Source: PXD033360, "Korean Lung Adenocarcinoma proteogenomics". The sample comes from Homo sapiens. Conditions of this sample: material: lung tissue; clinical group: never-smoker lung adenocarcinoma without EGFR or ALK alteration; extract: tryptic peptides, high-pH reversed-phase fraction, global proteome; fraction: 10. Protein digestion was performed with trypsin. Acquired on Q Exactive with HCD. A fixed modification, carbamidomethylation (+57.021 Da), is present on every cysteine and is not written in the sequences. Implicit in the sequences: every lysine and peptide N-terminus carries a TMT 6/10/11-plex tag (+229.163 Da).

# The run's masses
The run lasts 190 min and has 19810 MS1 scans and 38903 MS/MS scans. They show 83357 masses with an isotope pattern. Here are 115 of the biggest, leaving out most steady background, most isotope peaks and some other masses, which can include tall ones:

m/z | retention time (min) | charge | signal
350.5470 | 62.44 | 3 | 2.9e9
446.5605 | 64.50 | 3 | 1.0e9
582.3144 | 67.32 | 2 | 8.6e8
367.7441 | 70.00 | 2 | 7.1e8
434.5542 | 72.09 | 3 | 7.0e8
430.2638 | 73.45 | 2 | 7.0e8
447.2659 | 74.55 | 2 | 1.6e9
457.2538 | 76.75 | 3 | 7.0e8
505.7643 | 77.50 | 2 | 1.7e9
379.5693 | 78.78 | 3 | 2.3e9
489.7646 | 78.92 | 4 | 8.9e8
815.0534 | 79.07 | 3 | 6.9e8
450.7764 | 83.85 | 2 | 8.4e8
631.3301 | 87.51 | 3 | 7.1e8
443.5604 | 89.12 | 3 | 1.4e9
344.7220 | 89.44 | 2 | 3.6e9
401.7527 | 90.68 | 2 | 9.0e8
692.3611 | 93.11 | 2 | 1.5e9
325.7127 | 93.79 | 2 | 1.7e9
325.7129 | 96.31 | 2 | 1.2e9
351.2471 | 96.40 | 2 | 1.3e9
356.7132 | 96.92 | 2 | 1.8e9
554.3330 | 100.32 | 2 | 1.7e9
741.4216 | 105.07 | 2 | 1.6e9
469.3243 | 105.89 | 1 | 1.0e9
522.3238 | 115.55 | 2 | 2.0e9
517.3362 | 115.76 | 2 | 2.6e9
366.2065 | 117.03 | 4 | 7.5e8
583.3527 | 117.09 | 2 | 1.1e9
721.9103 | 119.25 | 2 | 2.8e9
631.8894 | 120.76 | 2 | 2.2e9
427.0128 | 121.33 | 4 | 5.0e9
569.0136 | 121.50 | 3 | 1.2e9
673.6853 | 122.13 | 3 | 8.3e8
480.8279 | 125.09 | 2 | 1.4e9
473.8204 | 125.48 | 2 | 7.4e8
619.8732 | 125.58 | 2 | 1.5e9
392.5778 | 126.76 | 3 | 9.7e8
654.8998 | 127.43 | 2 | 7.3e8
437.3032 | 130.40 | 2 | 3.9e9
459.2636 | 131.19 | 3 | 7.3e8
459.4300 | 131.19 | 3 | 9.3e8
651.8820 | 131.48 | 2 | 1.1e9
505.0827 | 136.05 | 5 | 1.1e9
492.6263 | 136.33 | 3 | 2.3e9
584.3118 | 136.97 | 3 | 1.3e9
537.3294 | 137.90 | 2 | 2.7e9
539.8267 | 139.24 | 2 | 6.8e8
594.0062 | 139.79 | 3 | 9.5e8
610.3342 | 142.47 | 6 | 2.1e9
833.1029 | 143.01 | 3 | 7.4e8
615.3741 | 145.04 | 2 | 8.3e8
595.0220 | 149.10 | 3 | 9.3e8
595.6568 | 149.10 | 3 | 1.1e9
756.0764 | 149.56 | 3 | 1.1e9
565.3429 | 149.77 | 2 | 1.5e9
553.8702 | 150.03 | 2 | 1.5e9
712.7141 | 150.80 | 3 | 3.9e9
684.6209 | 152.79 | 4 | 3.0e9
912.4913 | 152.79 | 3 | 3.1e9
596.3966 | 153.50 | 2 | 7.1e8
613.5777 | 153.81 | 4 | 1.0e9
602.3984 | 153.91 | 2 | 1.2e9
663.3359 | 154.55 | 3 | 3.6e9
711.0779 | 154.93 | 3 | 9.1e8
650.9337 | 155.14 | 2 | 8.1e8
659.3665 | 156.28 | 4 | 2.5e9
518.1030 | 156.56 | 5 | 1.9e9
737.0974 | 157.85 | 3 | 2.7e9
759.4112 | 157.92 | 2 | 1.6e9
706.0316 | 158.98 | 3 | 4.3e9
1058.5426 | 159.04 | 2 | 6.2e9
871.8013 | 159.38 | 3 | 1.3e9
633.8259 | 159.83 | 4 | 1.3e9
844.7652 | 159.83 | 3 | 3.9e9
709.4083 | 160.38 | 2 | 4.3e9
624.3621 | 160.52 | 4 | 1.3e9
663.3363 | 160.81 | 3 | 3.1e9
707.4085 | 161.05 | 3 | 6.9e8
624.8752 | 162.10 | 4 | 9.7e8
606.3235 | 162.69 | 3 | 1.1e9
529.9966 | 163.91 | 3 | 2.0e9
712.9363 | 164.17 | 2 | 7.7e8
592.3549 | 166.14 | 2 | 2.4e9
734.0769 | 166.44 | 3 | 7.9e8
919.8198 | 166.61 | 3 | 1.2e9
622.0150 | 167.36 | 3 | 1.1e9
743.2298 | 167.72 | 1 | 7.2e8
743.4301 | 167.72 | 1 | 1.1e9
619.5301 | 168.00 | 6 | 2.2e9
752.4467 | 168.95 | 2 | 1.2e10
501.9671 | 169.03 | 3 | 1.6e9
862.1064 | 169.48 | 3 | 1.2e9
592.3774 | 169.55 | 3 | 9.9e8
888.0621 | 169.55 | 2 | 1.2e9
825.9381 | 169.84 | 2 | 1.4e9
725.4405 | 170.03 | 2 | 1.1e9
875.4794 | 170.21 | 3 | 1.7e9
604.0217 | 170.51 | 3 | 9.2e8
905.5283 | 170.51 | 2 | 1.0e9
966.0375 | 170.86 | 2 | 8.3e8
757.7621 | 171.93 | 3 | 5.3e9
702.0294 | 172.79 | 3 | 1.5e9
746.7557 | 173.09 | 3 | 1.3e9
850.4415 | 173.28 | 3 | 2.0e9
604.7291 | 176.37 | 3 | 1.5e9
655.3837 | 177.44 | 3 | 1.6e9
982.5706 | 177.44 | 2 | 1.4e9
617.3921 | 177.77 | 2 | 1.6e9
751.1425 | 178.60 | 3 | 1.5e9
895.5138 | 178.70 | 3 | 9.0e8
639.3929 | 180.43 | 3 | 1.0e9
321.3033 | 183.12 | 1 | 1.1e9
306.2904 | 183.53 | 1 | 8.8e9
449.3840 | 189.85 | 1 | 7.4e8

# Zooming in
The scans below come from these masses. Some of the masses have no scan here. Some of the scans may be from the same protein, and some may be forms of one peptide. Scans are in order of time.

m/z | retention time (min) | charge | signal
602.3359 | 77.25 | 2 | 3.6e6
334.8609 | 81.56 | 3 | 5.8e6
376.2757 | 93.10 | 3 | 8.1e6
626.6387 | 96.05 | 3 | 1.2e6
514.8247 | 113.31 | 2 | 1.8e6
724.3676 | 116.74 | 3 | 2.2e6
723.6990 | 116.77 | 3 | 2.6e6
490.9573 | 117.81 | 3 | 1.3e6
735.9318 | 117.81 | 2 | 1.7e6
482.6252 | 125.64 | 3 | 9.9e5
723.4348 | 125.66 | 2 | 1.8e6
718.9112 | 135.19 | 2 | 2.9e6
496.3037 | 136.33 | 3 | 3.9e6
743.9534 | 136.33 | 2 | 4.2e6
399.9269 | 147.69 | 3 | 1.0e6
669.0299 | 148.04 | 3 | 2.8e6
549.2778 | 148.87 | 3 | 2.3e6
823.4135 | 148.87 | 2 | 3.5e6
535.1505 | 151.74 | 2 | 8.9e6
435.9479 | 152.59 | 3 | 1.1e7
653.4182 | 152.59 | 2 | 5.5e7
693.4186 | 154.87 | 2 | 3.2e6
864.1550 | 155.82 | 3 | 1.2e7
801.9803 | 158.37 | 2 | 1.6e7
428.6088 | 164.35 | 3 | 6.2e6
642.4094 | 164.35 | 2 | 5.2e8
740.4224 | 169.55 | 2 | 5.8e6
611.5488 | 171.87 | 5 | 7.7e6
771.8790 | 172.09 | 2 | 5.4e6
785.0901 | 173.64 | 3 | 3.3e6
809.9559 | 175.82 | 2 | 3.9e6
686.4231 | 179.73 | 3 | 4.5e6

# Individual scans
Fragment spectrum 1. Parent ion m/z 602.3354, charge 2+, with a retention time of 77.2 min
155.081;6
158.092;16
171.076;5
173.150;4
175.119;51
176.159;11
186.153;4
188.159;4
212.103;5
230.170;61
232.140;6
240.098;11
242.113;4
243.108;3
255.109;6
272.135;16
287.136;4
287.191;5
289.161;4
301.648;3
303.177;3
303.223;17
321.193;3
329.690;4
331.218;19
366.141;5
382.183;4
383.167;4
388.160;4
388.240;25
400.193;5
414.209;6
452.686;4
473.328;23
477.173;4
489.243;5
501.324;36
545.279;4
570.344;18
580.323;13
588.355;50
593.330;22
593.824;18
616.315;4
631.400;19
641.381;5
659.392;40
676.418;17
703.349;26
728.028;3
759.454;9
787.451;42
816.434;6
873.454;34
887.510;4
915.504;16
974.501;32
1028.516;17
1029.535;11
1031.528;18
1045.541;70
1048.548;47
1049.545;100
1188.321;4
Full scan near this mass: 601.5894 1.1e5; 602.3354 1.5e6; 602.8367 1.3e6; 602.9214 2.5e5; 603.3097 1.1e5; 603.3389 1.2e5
ID: TGISAQQNR - 0.99
From: Clathrin heavy chain 1 (CLTC, Q00610)
Assigned peaks: intact tag = 230.170, y(1) = 175.119, b(4) = 588.355, b(6) = 787.451, b(5) = 659.392, b(3) = 501.324, y(8) = 873.454, y(6) = 703.349, b(2) = 388.240, a(3) = 473.328, precursor-H2O^2 = 593.330, a(5) = 631.400, b(1) = 331.218, precursor-NH3^2 = 593.824, b(4)-H2O = 570.344, a(1) = 303.223, b(7) = 915.504, y(1)-NH3 = 158.092, y(2)-NH3 = 272.135, a(6) = 759.454, y(7) = 816.434, y(3)-NH3 = 400.193, b(5)-H2O = 641.381, y(5) = 616.315, a(7) = 887.510, y(2) = 289.161, internal SAQ = 287.136, y(4) = 545.279, internal QN = 243.108

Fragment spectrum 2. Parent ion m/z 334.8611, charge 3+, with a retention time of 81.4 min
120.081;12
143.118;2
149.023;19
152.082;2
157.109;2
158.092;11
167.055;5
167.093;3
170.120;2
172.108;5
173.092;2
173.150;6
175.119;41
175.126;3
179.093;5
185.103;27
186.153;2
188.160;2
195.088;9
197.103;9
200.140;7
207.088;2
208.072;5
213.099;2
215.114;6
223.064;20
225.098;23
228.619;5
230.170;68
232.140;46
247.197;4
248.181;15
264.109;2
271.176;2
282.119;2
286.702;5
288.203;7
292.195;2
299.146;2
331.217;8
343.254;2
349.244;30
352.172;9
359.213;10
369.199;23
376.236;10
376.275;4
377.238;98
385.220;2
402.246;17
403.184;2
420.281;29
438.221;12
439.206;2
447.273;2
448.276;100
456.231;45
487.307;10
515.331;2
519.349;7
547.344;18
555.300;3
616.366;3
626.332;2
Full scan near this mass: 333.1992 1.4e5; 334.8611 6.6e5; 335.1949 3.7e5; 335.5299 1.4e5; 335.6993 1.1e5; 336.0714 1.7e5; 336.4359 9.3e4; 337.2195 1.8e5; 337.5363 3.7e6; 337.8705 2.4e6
ID: AFVSHGR - 0.75
Assigned peaks: b(2) = 448.276, intact tag = 230.170, y(2) = 232.140, y(4) = 456.231, y(1) = 175.119, a(2) = 420.281, y(3)^2 = 185.103, y(3) = 369.199, internal SH = 225.098, b(3) = 547.344, immonium F = 120.081, y(4)-H2O = 438.221, y(1)-NH3 = 158.092, internal SH-CO = 197.103, internal HG = 195.088, y(3)-NH3 = 352.172, a(3) = 519.349, y(2)-NH3 = 215.114, y(4)^2 = 228.619, y(5) = 555.300, internal HG-CO = 167.093, b(4)-H2O = 616.366, y(1)-H2O = 157.109, internal SH-H2O = 207.088, y(4)-NH3 = 439.206, internal SHG = 282.119, internal SHG-H2O = 264.109

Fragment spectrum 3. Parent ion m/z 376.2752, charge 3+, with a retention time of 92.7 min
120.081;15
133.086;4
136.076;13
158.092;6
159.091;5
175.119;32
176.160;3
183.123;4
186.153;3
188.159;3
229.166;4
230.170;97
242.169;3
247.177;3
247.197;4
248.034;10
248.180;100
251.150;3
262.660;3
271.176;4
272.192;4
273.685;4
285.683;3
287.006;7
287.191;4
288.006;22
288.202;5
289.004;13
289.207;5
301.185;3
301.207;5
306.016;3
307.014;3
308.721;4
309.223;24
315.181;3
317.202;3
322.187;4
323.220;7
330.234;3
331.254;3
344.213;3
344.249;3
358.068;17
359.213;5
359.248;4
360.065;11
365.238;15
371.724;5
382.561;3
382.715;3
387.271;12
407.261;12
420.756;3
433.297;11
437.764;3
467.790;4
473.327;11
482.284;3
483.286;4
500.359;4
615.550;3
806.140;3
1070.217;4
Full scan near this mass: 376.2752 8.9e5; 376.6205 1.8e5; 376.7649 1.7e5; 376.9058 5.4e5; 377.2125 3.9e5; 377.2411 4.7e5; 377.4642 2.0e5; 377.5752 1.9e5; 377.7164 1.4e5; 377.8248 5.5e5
ID: unidentified

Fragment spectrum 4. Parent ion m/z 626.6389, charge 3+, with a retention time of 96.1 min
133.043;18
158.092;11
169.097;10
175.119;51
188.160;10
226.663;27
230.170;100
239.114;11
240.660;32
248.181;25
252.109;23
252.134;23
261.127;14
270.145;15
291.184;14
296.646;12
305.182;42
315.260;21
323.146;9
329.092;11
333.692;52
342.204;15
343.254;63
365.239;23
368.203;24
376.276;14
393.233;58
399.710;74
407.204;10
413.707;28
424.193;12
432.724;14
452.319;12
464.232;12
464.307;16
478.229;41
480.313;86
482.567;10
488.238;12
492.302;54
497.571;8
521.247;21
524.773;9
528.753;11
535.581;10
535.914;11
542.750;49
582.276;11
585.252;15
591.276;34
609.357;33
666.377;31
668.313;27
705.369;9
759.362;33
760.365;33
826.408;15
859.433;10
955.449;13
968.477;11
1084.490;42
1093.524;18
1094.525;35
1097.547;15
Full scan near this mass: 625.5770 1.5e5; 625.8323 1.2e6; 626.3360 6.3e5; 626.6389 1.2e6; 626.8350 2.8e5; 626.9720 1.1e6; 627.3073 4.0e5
ID: IHEGCEEPATHNALA - 0.99
From: Clathrin heavy chain 1 (CLTC, Q00610)
Assigned peaks: intact tag = 230.170, b(2) = 480.313, b(1) = 343.254, b(4)^2 = 333.692, b(7)^2 = 542.750, b(3)^2 = 305.182, b(7) = 1084.490, b(6)^2 = 478.229, b(8)^2 = 591.276, b(3) = 609.357, b(2)^2 = 240.660, b(4) = 666.377, b(5)^2 = 413.707, b(10)-H2O^2 = 668.313, internal PAT-H2O = 252.134, internal PATHN = 521.247, a(1) = 315.260, immonium C(cam) = 133.043, internal PAT = 270.145, b(5) = 826.408, b(6) = 955.449, internal ATHN = 424.193, a(2) = 452.319, b(8)-H2O^2 = 582.276, internal PATH = 407.204, internal HNA = 323.146

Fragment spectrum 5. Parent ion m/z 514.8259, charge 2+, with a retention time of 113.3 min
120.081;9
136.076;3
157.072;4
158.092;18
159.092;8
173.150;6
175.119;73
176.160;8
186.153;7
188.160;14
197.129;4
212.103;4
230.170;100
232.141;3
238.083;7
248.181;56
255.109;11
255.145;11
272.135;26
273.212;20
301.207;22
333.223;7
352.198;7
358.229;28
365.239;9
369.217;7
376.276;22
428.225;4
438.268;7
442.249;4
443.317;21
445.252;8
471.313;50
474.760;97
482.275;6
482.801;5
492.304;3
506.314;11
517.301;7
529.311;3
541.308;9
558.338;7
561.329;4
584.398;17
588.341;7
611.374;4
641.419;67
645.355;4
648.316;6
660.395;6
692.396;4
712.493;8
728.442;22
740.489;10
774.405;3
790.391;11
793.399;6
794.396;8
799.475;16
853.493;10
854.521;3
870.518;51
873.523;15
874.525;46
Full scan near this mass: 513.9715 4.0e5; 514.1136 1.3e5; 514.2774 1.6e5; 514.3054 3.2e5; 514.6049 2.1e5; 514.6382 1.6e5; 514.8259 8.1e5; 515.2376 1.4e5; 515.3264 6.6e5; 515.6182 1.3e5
ID: AGIIGVNR - 0.99
From: Clathrin heavy chain 1 (CLTC, Q00610)
Assigned peaks: intact tag = 230.170, y(1) = 175.119, b(5) = 641.419, b(3) = 471.313, b(2) = 358.229, y(2)-NH3 = 272.135, y(7) = 728.442, b(1) = 301.207, a(3) = 443.317, a(1) = 273.212, y(1)-NH3 = 158.092, b(4) = 584.398, precursor-NH3^2 = 506.314, b(6) = 740.489, y(5)-NH3 = 541.308, a(6) = 712.493, y(4) = 445.252, y(5) = 558.338, y(4)-NH3 = 428.225

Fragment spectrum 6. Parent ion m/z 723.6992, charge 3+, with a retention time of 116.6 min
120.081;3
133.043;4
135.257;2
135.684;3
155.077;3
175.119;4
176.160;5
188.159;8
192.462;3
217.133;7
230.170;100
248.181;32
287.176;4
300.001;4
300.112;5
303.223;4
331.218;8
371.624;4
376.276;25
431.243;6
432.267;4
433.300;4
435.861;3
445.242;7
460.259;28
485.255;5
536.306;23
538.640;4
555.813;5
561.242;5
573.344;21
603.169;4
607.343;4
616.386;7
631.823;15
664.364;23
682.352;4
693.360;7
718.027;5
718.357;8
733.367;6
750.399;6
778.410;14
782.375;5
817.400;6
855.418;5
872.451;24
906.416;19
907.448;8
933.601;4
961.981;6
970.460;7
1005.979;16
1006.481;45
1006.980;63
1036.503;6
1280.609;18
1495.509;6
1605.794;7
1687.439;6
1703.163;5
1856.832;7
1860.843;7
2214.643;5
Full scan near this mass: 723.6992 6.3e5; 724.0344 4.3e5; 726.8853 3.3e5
ID: TELCRPFEENGACK - 0.99
From: mRNA decay activator protein ZFP36L1 (ZFP36L1, Q07352)
Assigned peaks: intact tag = 230.170, b(2) = 460.259, y(1) = 376.276, b(5)-NH3 = 872.451, y(4) = 664.364, y(2) = 536.306, b(3) = 573.344, y(9) = 1280.609, b(8)^2 = 631.823, y(5) = 778.410, y(6) = 907.448, precursor-NH3^3 M+1 = 718.357, b(1) = 331.218, b(5)^2 = 445.242, y(7) = 1036.503, b(4) = 733.367, b(12)^2 = 817.400, y(12)^2 = 855.418, precursor-NH3^3 = 718.027, b(6)-NH3^2 = 485.255, y(3) = 607.343, immonium C(cam) = 133.043, a(1) = 303.223, a(2) = 432.267, immonium F = 120.081

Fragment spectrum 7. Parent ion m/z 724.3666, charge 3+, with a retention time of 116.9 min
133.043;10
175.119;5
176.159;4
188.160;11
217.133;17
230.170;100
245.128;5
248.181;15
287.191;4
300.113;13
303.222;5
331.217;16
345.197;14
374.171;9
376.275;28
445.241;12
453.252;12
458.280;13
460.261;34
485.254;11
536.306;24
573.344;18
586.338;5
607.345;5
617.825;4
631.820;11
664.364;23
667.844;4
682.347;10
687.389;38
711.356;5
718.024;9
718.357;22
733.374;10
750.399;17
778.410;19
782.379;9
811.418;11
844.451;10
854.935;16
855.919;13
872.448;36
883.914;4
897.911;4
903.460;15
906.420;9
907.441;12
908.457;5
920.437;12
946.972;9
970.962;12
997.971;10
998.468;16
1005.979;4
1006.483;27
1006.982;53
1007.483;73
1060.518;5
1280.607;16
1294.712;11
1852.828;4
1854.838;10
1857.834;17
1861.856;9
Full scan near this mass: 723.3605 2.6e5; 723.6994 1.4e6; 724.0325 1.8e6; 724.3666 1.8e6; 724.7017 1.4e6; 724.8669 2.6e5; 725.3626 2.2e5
ID: TELCRPFEENGACK at M+2 - 0.99
From: mRNA decay activator protein ZFP36L1 (ZFP36L1, Q07352)
Assigned peaks: intact tag = 230.170, b(5)-NH3 = 872.448, b(2) = 460.261, y(1) = 376.275, y(2) = 536.306, y(4) = 664.364, precursor-NH3^3 M+1 = 718.357, y(5) = 778.410, b(3) = 573.344, y(9) = 1280.607, b(1) = 331.217, y(6) = 907.441, b(5)^2 = 445.241, b(8)^2 = 631.820, b(6)-NH3^2 = 485.254, immonium C(cam) = 133.043, b(4) = 733.374, precursor-NH3^3 = 718.024, internal PFE = 374.171, y(3) = 607.345, a(1) = 303.222

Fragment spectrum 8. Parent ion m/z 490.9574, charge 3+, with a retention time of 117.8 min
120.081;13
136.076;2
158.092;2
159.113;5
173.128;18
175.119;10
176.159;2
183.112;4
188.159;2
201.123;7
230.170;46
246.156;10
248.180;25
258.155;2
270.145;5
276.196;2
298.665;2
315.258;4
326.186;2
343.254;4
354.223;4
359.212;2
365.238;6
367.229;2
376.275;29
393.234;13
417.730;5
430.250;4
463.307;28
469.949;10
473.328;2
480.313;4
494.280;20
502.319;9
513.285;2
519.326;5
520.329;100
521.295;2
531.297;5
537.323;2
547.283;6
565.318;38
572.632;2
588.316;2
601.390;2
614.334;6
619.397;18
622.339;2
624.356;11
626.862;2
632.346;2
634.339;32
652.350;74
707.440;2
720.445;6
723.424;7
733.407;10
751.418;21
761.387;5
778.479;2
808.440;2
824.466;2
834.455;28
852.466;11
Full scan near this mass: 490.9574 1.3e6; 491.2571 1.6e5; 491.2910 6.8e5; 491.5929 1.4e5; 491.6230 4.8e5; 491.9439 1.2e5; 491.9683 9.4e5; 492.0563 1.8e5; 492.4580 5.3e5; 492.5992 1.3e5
ID: YTASVTVGSK - 0.99
From: Rho-related GTP-binding protein RhoF (RHOF, Q9HBH0)
Assigned peaks: y(3) = 520.329, b(4) = 652.350, intact tag = 230.170, b(3) = 565.318, b(4)-H2O = 634.339, y(1) = 376.275, y(2) = 463.307, b(6)-H2O = 834.455, b(5) = 751.418, b(2) = 494.280, y(4) = 619.397, internal VT-CO = 173.128, b(1) = 393.234, b(6) = 852.466, a(4) = 624.356, b(5)-H2O = 733.407, y(3)-H2O = 502.319, a(5) = 723.424, internal VT = 201.123, y(5) = 720.445, a(1) = 365.238, internal VT-H2O = 183.112, y(4)-H2O = 601.390, a(3) = 537.323, immonium Y = 136.076, a(6) = 824.466

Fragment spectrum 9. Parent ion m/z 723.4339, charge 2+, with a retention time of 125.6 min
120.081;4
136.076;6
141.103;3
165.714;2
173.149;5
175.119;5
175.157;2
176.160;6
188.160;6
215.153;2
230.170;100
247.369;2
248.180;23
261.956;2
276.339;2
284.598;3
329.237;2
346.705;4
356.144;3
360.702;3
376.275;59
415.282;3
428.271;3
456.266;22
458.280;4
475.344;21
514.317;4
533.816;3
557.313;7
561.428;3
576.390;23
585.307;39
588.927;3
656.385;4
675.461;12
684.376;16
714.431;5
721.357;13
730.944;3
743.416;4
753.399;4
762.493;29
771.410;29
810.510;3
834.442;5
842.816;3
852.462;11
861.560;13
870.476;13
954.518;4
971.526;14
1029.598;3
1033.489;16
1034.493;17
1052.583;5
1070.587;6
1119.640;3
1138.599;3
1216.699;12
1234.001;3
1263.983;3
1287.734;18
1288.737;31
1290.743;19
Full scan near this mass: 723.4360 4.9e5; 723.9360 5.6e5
ID: PEEVSVTVK - 0.99
From: Clathrin heavy chain 1 (CLTC, Q00610)
Assigned peaks: intact tag = 230.170, y(1) = 376.275, b(3) = 585.307, y(5) = 762.493, b(5) = 771.410, y(3) = 576.390, b(2) = 456.266, y(2) = 475.344, b(4) = 684.376, b(7) = 971.526, y(6) = 861.560, b(6) = 870.476, y(4) = 675.461, b(6)-H2O = 852.462, a(3) = 557.313, b(8) = 1070.587, b(8)-H2O = 1052.583, precursor-H2O^2 = 714.431, a(5) = 743.416, a(4) = 656.385, b(5)-H2O = 753.399, a(2) = 428.271, y(8) = 1119.640

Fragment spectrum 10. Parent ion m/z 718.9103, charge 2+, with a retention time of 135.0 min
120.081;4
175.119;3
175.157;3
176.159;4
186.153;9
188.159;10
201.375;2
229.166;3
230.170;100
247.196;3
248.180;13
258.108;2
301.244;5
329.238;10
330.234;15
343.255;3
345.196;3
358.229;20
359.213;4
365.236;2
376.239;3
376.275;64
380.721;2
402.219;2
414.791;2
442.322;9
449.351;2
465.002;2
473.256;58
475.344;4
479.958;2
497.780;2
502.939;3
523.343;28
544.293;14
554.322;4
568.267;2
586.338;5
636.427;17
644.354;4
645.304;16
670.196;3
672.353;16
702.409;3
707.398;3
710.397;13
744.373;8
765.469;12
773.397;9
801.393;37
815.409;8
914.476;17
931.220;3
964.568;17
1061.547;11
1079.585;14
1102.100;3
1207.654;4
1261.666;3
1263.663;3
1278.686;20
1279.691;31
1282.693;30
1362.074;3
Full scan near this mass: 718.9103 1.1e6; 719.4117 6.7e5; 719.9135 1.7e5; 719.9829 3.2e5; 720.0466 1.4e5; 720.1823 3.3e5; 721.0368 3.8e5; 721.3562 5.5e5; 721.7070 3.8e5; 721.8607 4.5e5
ID: QDAQELFK - 0.99
From: Crooked neck-like protein 1 (CRNKL1, Q9BZJ0)
Assigned peaks: intact tag = 230.170, y(1) = 376.275, b(2) = 473.256, b(5) = 801.393, y(2) = 523.343, b(1) = 358.229, y(6) = 964.568, b(6) = 914.476, y(3) = 636.427, b(4) = 672.353, a(1) = 330.234, y(7) = 1079.585, b(3) = 544.293, precursor-NH3^2 = 710.397, y(4) = 765.469, b(7) = 1061.547, a(5) = 773.397, immonium F = 120.081, a(4) = 644.354, internal QE = 258.108

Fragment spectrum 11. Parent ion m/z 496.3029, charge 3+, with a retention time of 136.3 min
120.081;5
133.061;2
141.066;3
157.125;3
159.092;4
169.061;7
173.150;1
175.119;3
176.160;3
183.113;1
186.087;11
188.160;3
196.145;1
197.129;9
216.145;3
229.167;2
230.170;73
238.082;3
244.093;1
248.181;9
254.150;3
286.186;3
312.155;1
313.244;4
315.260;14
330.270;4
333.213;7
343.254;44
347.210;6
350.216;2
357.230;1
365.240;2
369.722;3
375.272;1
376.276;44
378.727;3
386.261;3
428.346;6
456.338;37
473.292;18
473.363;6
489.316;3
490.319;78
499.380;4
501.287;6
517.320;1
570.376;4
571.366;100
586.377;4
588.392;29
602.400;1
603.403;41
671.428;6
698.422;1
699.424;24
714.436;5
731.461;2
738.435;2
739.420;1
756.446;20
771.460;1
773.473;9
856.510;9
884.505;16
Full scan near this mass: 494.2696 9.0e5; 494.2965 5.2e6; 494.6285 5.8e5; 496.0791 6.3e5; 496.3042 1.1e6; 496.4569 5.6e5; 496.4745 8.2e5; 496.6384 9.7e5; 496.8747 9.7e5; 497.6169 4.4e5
ID: LLDQGQLNK - 0.99
From: Clathrin heavy chain 1 (CLTC, Q00610) (or a close relative)
Assigned peaks: b(3) = 571.366, y(2) = 490.319, intact tag = 230.170, b(1) = 343.254, y(1) = 376.276, y(3) = 603.403, b(2) = 456.338, b(4) = 699.424, b(5) = 756.446, y(2)-NH3 = 473.292, b(6) = 884.505, a(1) = 315.260, internal QG = 186.087, a(6) = 856.510, a(4) = 671.428, a(2) = 428.346, y(4)-NH3 = 714.436, y(3)-NH3 = 586.377, b(5)-H2O = 738.435, y(4) = 731.461, y(5)-NH3 = 771.460, b(5)-NH3 = 739.420, internal DQ = 244.093

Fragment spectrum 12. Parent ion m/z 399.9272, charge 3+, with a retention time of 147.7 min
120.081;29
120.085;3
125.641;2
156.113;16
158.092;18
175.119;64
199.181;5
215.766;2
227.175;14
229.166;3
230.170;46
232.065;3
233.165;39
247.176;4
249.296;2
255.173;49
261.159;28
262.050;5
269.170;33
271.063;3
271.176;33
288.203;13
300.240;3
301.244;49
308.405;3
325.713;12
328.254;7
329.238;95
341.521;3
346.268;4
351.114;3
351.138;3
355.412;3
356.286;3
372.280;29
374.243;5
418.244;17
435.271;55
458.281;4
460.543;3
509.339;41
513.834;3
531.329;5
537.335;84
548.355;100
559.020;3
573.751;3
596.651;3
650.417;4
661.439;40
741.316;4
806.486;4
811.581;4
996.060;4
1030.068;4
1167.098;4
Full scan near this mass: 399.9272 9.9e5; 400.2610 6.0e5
ID: VAHLLFLR - 0.99
From: Alpha-1-acid glycoprotein 2 (ORM2, P19652)
Assigned peaks: y(4) = 548.355, b(1) = 329.238, b(3) = 537.335, y(1) = 175.119, y(3) = 435.271, a(1) = 301.244, intact tag = 230.170, a(3) = 509.339, y(5) = 661.439, internal LF-CO = 233.165, y(2)-NH3 = 271.176, b(3)^2 = 269.170, immonium F = 120.081, a(2) = 372.280, internal LF = 261.159, y(1)-NH3 = 158.092, y(3)-NH3 = 418.244, internal LL = 227.175, y(2) = 288.203, b(4)^2 = 325.713, internal LLF = 374.243, internal LL-CO = 199.181, y(4)-NH3 = 531.329, b(4) = 650.417

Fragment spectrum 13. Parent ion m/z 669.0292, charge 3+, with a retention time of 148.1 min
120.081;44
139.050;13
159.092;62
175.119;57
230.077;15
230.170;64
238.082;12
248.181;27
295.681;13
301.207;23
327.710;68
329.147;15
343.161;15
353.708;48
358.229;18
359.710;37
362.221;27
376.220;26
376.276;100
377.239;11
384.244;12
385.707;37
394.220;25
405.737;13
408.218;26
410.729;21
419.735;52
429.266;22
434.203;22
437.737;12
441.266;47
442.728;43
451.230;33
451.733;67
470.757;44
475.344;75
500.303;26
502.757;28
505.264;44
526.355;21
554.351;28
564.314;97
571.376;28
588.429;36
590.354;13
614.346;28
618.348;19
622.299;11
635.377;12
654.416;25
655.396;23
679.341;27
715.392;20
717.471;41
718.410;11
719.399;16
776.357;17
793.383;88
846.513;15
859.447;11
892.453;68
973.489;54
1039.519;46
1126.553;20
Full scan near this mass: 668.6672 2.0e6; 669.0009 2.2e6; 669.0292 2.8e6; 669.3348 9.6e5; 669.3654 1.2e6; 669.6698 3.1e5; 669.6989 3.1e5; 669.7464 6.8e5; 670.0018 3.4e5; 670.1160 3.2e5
ID: QAANTSGNWEELVK - 0.99
From: Clathrin heavy chain 1 (CLTC, Q00610)
Assigned peaks: y(1) = 376.276, y(2) = 475.344, intact tag = 230.170, immonium W = 159.092, b(8) = 973.489, y(4) = 717.471, y(3) = 588.429, b(4) = 614.346, b(3) = 500.303, b(2) = 429.266, b(5) = 715.392, b(1) = 358.229, y(5) = 846.513, b(7) = 859.447

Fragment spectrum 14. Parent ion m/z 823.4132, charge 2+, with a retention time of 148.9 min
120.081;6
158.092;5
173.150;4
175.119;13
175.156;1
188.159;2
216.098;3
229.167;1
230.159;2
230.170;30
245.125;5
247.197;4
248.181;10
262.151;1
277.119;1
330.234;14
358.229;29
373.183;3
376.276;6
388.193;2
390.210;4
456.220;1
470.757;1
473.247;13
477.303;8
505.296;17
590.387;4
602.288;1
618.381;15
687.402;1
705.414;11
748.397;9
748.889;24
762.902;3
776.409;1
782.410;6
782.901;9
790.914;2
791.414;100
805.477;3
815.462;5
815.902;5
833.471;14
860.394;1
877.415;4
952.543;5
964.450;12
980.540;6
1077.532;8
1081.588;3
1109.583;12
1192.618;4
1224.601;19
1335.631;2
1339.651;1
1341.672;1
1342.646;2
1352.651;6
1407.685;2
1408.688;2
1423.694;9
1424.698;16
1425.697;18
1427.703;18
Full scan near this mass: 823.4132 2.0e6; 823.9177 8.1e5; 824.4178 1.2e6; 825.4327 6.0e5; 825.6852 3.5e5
ID: QFLSQFEM(+15.99)QSR - 0.99
From: Cleavage and polyadenylation specificity factor subunit 6 (CPSF6, Q16630)
Assigned peaks: precursor-CH4SO^2 = 791.414, intact tag = 230.170, b(1) = 358.229, y(10)-CH4SO = 1224.601, b(2) = 505.296, b(3) = 618.381, a(1) = 330.234, b(5) = 833.471, y(1) = 175.119, y(4)-CH4SO = 473.247, y(8)-CH4SO = 964.450, b(7) = 1109.583, b(4) = 705.414, y(9)-CH4SO = 1077.532, a(2) = 477.303, b(6) = 980.540, immonium F = 120.081, a(6) = 952.543, y(1)-NH3 = 158.092, b(5)-H2O = 815.462, y(2)-NH3 = 245.125, y(7)-CH4SO = 877.415, a(3) = 590.387, y(3) = 390.210, b(8)-CH4SO = 1192.618, a(5) = 805.477, a(7) = 1081.588, y(3)-NH3 = 373.183, y(2) = 262.151, b(4)-H2O = 687.402, y(5)-CH4SO = 602.288

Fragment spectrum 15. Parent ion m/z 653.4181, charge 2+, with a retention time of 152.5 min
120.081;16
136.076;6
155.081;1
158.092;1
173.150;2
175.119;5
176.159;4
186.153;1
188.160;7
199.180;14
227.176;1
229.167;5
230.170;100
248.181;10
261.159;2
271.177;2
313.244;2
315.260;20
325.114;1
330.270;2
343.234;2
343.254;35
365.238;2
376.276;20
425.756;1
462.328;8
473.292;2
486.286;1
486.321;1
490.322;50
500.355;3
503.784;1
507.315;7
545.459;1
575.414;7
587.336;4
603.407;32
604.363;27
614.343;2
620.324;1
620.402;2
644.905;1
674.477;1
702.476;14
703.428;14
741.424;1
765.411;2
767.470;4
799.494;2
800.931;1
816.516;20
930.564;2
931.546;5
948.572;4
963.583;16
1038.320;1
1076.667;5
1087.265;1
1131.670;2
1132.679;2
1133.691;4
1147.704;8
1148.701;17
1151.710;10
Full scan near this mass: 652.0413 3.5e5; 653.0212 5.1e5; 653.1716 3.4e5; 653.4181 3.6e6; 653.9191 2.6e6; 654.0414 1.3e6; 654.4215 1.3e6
ID: LFLVNNK - 0.99
From: Protein phosphatase 1 regulatory subunit 7 (PPP1R7, Q15435)
Assigned peaks: intact tag = 230.170, b(2) = 490.322, b(1) = 343.254, b(3) = 603.407, y(3) = 604.363, a(1) = 315.260, y(1) = 376.276, b(5) = 816.516, y(6) = 963.583, immonium F = 120.081, y(4) = 703.428, b(4) = 702.476, a(2) = 462.328, a(3) = 575.414, y(3)-NH3 = 587.336, b(6) = 930.564, internal FL = 261.159, y(2)-NH3 = 473.292, b(5)-NH3 = 799.494, a(4) = 674.477, precursor-NH3^2 = 644.905

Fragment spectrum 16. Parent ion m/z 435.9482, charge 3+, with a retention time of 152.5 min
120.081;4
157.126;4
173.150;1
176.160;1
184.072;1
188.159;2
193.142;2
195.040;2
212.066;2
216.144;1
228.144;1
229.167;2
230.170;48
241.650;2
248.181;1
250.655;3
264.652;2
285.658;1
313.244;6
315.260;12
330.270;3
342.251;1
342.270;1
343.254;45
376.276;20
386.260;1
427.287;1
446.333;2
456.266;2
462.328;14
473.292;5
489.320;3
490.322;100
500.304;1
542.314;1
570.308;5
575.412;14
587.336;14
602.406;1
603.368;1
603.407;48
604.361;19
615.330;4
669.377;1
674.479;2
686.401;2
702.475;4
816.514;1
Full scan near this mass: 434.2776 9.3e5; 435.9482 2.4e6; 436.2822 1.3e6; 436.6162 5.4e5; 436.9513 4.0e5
The same neutral mass as scan 15, at another charge and at about the same time. Recurring here: that scan's b(1), b(2), b(3), b(4), b(5), y(1) and y(3).
ID: LFLVNNK - 0.99
From: Protein phosphatase 1 regulatory subunit 7 (PPP1R7, Q15435)
Assigned peaks: b(2) = 490.322, b(3) = 603.407, intact tag = 230.170, b(1) = 343.254, y(1) = 376.276, y(3) = 604.361, y(3)-NH3 = 587.336, a(3) = 575.412, a(2) = 462.328, a(1) = 315.260, y(2)-NH3 = 473.292, b(4) = 702.475, immonium F = 120.081, y(4)-NH3 = 686.401, a(4) = 674.479, b(5) = 816.514

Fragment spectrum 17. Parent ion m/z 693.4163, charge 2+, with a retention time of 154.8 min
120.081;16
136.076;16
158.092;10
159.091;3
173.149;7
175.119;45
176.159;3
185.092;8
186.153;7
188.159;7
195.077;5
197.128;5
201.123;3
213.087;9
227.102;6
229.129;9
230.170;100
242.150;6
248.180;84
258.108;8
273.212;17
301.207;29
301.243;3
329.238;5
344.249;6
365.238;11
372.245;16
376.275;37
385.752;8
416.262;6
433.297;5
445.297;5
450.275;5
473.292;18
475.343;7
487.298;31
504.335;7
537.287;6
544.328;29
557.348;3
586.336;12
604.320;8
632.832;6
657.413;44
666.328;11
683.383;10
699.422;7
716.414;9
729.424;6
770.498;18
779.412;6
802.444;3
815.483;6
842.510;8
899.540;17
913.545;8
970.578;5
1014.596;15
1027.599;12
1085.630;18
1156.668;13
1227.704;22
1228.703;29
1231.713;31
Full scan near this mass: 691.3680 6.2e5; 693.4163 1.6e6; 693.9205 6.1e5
ID: AATALLEAGLAR - 0.99
From: Phosphatidylglycerophosphatase and protein-tyrosine phosphatase 1 (PTPMT1, Q8WUK0)
Assigned peaks: intact tag = 230.170, y(1) = 175.119, b(5) = 657.413, y(5) = 487.298, b(4) = 544.328, b(1) = 301.207, b(3) = 473.292, y(11) = 1085.630, b(6) = 770.498, a(1) = 273.212, b(7) = 899.540, b(2) = 372.245, y(10) = 1014.596, b(9) = 1027.599, y(1)-NH3 = 158.092, y(2)-NH3 = 229.129, y(8) = 842.510, y(9) = 913.545, internal EAG = 258.108, internal AGL = 242.150, a(2) = 344.249, y(4) = 416.262, y(7) = 729.424, a(3) = 445.297, b(8) = 970.578

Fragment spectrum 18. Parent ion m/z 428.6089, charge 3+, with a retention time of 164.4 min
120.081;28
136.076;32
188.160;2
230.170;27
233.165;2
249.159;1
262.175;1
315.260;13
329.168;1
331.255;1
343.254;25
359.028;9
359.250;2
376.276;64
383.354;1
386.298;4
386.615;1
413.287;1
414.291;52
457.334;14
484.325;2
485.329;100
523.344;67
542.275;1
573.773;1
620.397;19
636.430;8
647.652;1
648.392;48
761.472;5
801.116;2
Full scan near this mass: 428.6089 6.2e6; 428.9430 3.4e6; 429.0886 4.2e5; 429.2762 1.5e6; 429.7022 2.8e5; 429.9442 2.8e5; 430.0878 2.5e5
ID: IAAYLFK - 0.99
From: Clathrin heavy chain 1 (CLTC, Q00610)
Assigned peaks: b(3) = 485.329, y(2) = 523.344, y(1) = 376.276, b(2) = 414.291, b(4) = 648.392, immonium Y = 136.076, immonium F = 120.081, intact tag = 230.170, b(1) = 343.254, a(4) = 620.397, a(3) = 457.334, a(1) = 315.260, y(3) = 636.430, b(5) = 761.472, a(2) = 386.298, y(1)-NH3 = 359.250, y(2)^2 = 262.175

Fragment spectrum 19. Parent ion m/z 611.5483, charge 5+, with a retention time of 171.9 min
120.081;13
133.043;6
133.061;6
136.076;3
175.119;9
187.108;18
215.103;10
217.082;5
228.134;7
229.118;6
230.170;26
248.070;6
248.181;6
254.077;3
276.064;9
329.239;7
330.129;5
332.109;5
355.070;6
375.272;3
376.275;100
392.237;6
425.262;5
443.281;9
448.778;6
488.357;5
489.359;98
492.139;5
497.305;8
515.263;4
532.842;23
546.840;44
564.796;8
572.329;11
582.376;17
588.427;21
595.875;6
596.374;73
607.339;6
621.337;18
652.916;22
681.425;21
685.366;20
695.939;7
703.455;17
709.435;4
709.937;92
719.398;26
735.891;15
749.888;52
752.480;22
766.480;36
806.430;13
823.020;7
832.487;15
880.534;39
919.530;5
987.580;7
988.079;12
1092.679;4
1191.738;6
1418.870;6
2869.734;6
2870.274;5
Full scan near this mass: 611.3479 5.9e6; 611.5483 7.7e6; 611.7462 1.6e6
ID: VNPSRLPVVIGGLLDVDCSEDVIK at M+1 - 0.99
From: Clathrin heavy chain 1 (CLTC, Q00610)
Assigned peaks: y(1) = 376.275, y(2) = 489.359, b(12)^2 = 709.937, b(9)^2 = 596.374, b(8)^2 = 546.840, b(15)^2 = 880.534, b(13)^2 = 766.480, intact tag = 230.170, b(10)^2 = 652.916, b(11)^2 = 681.425, y(3) = 588.427, internal DV-CO = 187.108, y(4) = 703.455, b(17)^2 M+1 = 988.079, internal DV = 215.103, internal DC = 276.064, b(2) = 443.281, b(7)^2 = 497.305, b(14)^2 = 823.020, internal IGG = 228.134, b(1) = 329.239, b(17)^2 = 987.580, b(12) = 1418.870, immonium C(cam) = 133.043, internal CS = 248.070, b(9) = 1191.738, b(5)^2 = 392.237, b(6)^2 = 448.778, internal LD = 229.118, internal SED = 332.109, internal SE = 217.082, y(6) = 919.530, internal DVD = 330.129, internal DCSE = 492.139, b(8) = 1092.679

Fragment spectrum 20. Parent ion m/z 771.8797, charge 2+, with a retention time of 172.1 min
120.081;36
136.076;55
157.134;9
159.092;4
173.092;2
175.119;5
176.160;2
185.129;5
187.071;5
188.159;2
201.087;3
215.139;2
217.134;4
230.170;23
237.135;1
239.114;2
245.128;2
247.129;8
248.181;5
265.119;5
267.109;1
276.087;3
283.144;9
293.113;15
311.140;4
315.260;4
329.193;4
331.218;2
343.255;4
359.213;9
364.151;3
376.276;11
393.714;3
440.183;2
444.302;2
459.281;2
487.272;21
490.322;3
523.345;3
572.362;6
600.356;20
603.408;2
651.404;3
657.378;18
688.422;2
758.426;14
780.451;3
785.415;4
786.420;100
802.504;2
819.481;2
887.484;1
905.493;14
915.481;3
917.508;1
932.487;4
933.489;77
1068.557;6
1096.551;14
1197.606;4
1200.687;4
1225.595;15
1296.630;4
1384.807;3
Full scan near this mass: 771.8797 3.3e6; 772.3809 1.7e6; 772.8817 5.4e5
ID: EQLGEFYEALD - 0.99
From: Alpha-1-acid glycoprotein 2 (ORM2, P19652) (or a close relative)
Assigned peaks: b(5) = 786.420, b(6) = 933.489, immonium Y = 136.076, immonium F = 120.081, intact tag = 230.170, b(2) = 487.272, b(3) = 600.356, b(4) = 657.378, b(8) = 1225.595, internal YE = 293.113, a(5) = 758.426, b(7) = 1096.551, a(6) = 905.493, internal AL-CO = 157.134, b(1) = 359.213, internal FY-CO = 283.144, y(2) = 247.129, a(3) = 572.362, a(7) = 1068.557, internal GE = 187.071, internal AL = 185.129, internal YE-CO = 265.119, b(9) = 1296.630, a(8) = 1197.606, internal FY = 311.140, internal YEA = 364.151, internal EA = 201.087, b(6)-H2O = 915.481, a(2) = 459.281, internal EFY = 440.183, a(1) = 331.218, internal EA-CO = 173.092

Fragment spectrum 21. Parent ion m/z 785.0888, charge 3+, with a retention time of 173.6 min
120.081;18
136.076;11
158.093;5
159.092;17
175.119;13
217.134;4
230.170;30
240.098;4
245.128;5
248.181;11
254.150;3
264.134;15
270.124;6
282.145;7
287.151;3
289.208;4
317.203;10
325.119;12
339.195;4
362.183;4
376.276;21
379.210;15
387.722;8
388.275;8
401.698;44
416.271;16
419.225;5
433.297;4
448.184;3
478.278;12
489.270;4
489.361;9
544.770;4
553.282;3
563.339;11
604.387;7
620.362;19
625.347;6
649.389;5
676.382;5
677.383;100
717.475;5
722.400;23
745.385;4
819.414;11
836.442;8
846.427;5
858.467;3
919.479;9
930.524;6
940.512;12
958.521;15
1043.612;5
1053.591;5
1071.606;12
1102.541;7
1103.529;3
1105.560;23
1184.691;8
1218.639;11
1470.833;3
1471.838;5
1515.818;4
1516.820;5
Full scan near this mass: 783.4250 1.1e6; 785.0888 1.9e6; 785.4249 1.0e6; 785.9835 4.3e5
ID: SVFGGPPSLLWM(+15.99)NPFVGFR - 0.90
From: Palmitoyltransferase ZDHHC7 (ZDHHC7, Q9NXF8)
Assigned peaks: b(5) = 677.383, intact tag = 230.170, y(9)-CH4SO = 1105.560, y(6) = 722.400, b(4) = 620.362, immonium F = 120.081, immonium W = 159.092, b(2) = 416.271, b(8) = 958.521, internal PPS-H2O = 264.134, y(3) = 379.210, y(1) = 175.119, b(8)-H2O = 940.512, y(4) = 478.278, b(9) = 1071.606, b(3) = 563.339, y(7)-NH3 = 819.414, y(10)-CH4SO = 1218.639, b(1) = 317.203, y(8)-CH4SO = 919.479, y(7) = 836.442, a(2) = 388.275, b(10) = 1184.691, internal PPS = 282.145, a(8) = 930.524, y(5) = 625.347, b(9)-H2O = 1053.591, y(1)-NH3 = 158.093, a(5) = 649.389, a(9) = 1043.612, y(13)-CH4SO M+1 = 1516.820, internal PF = 245.128, y(3)-NH3 = 362.183, y(13)-CH4SO = 1515.818, a(1) = 289.208, internal PF-CO = 217.134

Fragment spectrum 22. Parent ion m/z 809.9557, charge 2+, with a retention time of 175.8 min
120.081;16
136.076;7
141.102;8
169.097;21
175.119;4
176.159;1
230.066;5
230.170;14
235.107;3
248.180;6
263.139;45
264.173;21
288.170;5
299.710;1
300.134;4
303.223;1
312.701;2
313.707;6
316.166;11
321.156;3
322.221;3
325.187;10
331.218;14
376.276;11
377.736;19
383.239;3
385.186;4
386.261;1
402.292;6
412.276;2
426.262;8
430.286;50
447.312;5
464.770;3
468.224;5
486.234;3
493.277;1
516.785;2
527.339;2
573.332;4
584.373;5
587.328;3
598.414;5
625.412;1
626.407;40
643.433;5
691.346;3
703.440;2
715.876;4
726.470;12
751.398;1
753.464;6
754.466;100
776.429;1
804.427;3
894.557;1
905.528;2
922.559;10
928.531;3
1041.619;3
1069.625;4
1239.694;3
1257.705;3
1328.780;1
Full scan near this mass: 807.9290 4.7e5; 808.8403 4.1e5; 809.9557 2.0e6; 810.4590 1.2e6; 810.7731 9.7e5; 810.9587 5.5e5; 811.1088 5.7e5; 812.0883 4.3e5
ID: TVPVQPAFSTVPF - 0.99
From: Galectin-9 (LGALS9, O00182) (or a close relative)
Assigned peaks: b(5) = 754.466, b(2) = 430.286, y(2) = 263.139, b(4) = 626.407, internal PA = 169.097, immonium F = 120.081, intact tag = 230.170, b(1) = 331.218, a(5) = 726.470, internal PAF = 316.166, internal PVQ = 325.187, b(7) = 922.559, internal PA-CO = 141.102, a(2) = 402.292, a(4) = 598.414, b(8) = 1069.625, b(10) = 1257.705, b(10)-H2O = 1239.694, internal FS = 235.107, b(3) = 527.339, b(2)-H2O = 412.276, b(7)-NH3 = 905.528, a(1) = 303.223, internal PVQPA = 493.277, a(7) = 894.557

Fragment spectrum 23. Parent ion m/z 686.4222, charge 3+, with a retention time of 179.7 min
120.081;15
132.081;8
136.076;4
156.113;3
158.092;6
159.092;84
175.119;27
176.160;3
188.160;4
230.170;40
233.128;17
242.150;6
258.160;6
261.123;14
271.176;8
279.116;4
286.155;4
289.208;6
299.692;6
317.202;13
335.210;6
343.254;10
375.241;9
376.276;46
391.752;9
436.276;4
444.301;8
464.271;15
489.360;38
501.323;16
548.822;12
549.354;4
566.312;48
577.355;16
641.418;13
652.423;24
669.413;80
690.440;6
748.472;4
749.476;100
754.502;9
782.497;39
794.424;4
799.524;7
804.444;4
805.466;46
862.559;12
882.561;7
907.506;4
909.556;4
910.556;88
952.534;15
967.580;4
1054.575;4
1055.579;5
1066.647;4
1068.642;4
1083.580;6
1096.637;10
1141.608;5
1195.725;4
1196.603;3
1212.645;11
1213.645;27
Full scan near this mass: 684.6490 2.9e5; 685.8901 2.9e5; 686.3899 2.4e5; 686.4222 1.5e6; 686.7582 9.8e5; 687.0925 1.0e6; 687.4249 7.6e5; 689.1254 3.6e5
ID: LTGPALQWVIPYIK - 0.99
From: Retrotransposon Gag-like protein 8B (RTL8B, Q17RB0) (or a close relative)
Assigned peaks: y(4) = 749.476, b(7) = 910.556, immonium W = 159.092, b(5) = 669.413, y(1) = 376.276, intact tag = 230.170, b(6) = 782.497, y(2) = 489.360, y(3) = 652.423, internal PY-CO = 233.128, b(3) = 501.323, internal PY = 261.123, a(5) = 641.418, y(5) = 862.559, b(8) = 1096.637, b(1) = 343.254, y(4)^2 = 375.241, a(6) = 754.502, b(2) = 444.301, a(7) = 882.561, internal LQ = 242.150, internal WV-CO = 258.160, a(8) = 1068.642, internal WV = 286.155, immonium Y = 136.076
Likely co-fragmented peptide: SFLLDFMLR [z=2] - y(1) = 175.119, b(2) = 464.271, y(4) = 566.312, b(3) = 577.355, b(4) = 690.440, y(6) = 794.424, b(5) = 805.466, y(7) = 907.506, b(6) = 952.534, y(8) = 1054.575, b(7) = 1083.580

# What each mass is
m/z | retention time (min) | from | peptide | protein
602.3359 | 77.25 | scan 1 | TGISAQQNR | CLTC
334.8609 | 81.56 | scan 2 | AFVSHGR (uncertain) | -
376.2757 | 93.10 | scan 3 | unlabelled | -
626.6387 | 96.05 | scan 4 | IHEGCEEPATHNALA | CLTC
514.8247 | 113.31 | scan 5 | AGIIGVNR | CLTC
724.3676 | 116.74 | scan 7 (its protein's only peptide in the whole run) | TELCRPFEENGACK at M+2 | ZFP36L1 (rests on one peptide)
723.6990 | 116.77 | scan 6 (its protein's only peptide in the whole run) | TELCRPFEENGACK | ZFP36L1 (rests on one peptide)
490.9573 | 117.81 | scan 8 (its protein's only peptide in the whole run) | YTASVTVGSK | RHOF (rests on one peptide)
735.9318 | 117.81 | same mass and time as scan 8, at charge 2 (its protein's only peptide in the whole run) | YTASVTVGSK | RHOF (rests on one peptide)
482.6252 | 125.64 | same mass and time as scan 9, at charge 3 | PEEVSVTVK | CLTC
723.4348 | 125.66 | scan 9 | PEEVSVTVK | CLTC
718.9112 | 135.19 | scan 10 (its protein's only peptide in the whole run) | QDAQELFK | CRNKL1 (rests on one peptide)
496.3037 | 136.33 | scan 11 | LLDQGQLNK | CLTC (or a close relative)
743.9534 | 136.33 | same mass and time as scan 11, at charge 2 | LLDQGQLNK | CLTC (or a close relative)
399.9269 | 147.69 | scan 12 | VAHLLFLR | ORM2
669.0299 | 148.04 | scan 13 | QAANTSGNWEELVK | CLTC
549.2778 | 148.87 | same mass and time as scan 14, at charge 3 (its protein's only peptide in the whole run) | QFLSQFEM(+15.99)QSR | CPSF6 (rests on one peptide)
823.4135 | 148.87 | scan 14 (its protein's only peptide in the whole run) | QFLSQFEM(+15.99)QSR | CPSF6 (rests on one peptide)
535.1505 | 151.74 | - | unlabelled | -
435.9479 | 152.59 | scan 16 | LFLVNNK | PPP1R7
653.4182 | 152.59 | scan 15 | LFLVNNK | PPP1R7
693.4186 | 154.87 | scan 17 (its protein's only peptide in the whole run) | AATALLEAGLAR | PTPMT1 (rests on one peptide)
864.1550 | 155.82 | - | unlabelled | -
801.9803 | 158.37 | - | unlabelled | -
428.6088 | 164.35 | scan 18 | IAAYLFK | CLTC
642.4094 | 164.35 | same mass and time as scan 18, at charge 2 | IAAYLFK | CLTC
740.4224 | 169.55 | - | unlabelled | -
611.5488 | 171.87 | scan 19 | VNPSRLPVVIGGLLDVDCSEDVIK at M+1 | CLTC
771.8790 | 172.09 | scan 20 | EQLGEFYEALD | ORM2 (or a close relative)
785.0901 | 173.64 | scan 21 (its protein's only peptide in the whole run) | SVFGGPPSLLWM(+15.99)NPFVGFR | ZDHHC7 (rests on one peptide)
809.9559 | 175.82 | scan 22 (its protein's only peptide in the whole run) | TVPVQPAFSTVPF | LGALS9 (or a close relative) (rests on one peptide)
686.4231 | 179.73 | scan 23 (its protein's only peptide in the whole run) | LTGPALQWVIPYIK | RTL8B (or a close relative) (rests on one peptide)

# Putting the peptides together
- Scans 1, 4, 5, 9, 11, 13, 18 and 19: 8 peptides of Clathrin heavy chain 1 (CLTC, Q00610). These scans cover residues 168-176, 313-320, 421-429, 807-830, 866-880, 985-993, 1142-1155 and 1510-1516 of its 1675 residues. 1 of the peptides could also come from a close relative.
- Scans 12 and 20: 2 peptides of Alpha-1-acid glycoprotein 2 (ORM2, P19652). These scans cover residues 116-123 and 154-164 of its 201 residues. 1 of the peptides could also come from a close relative.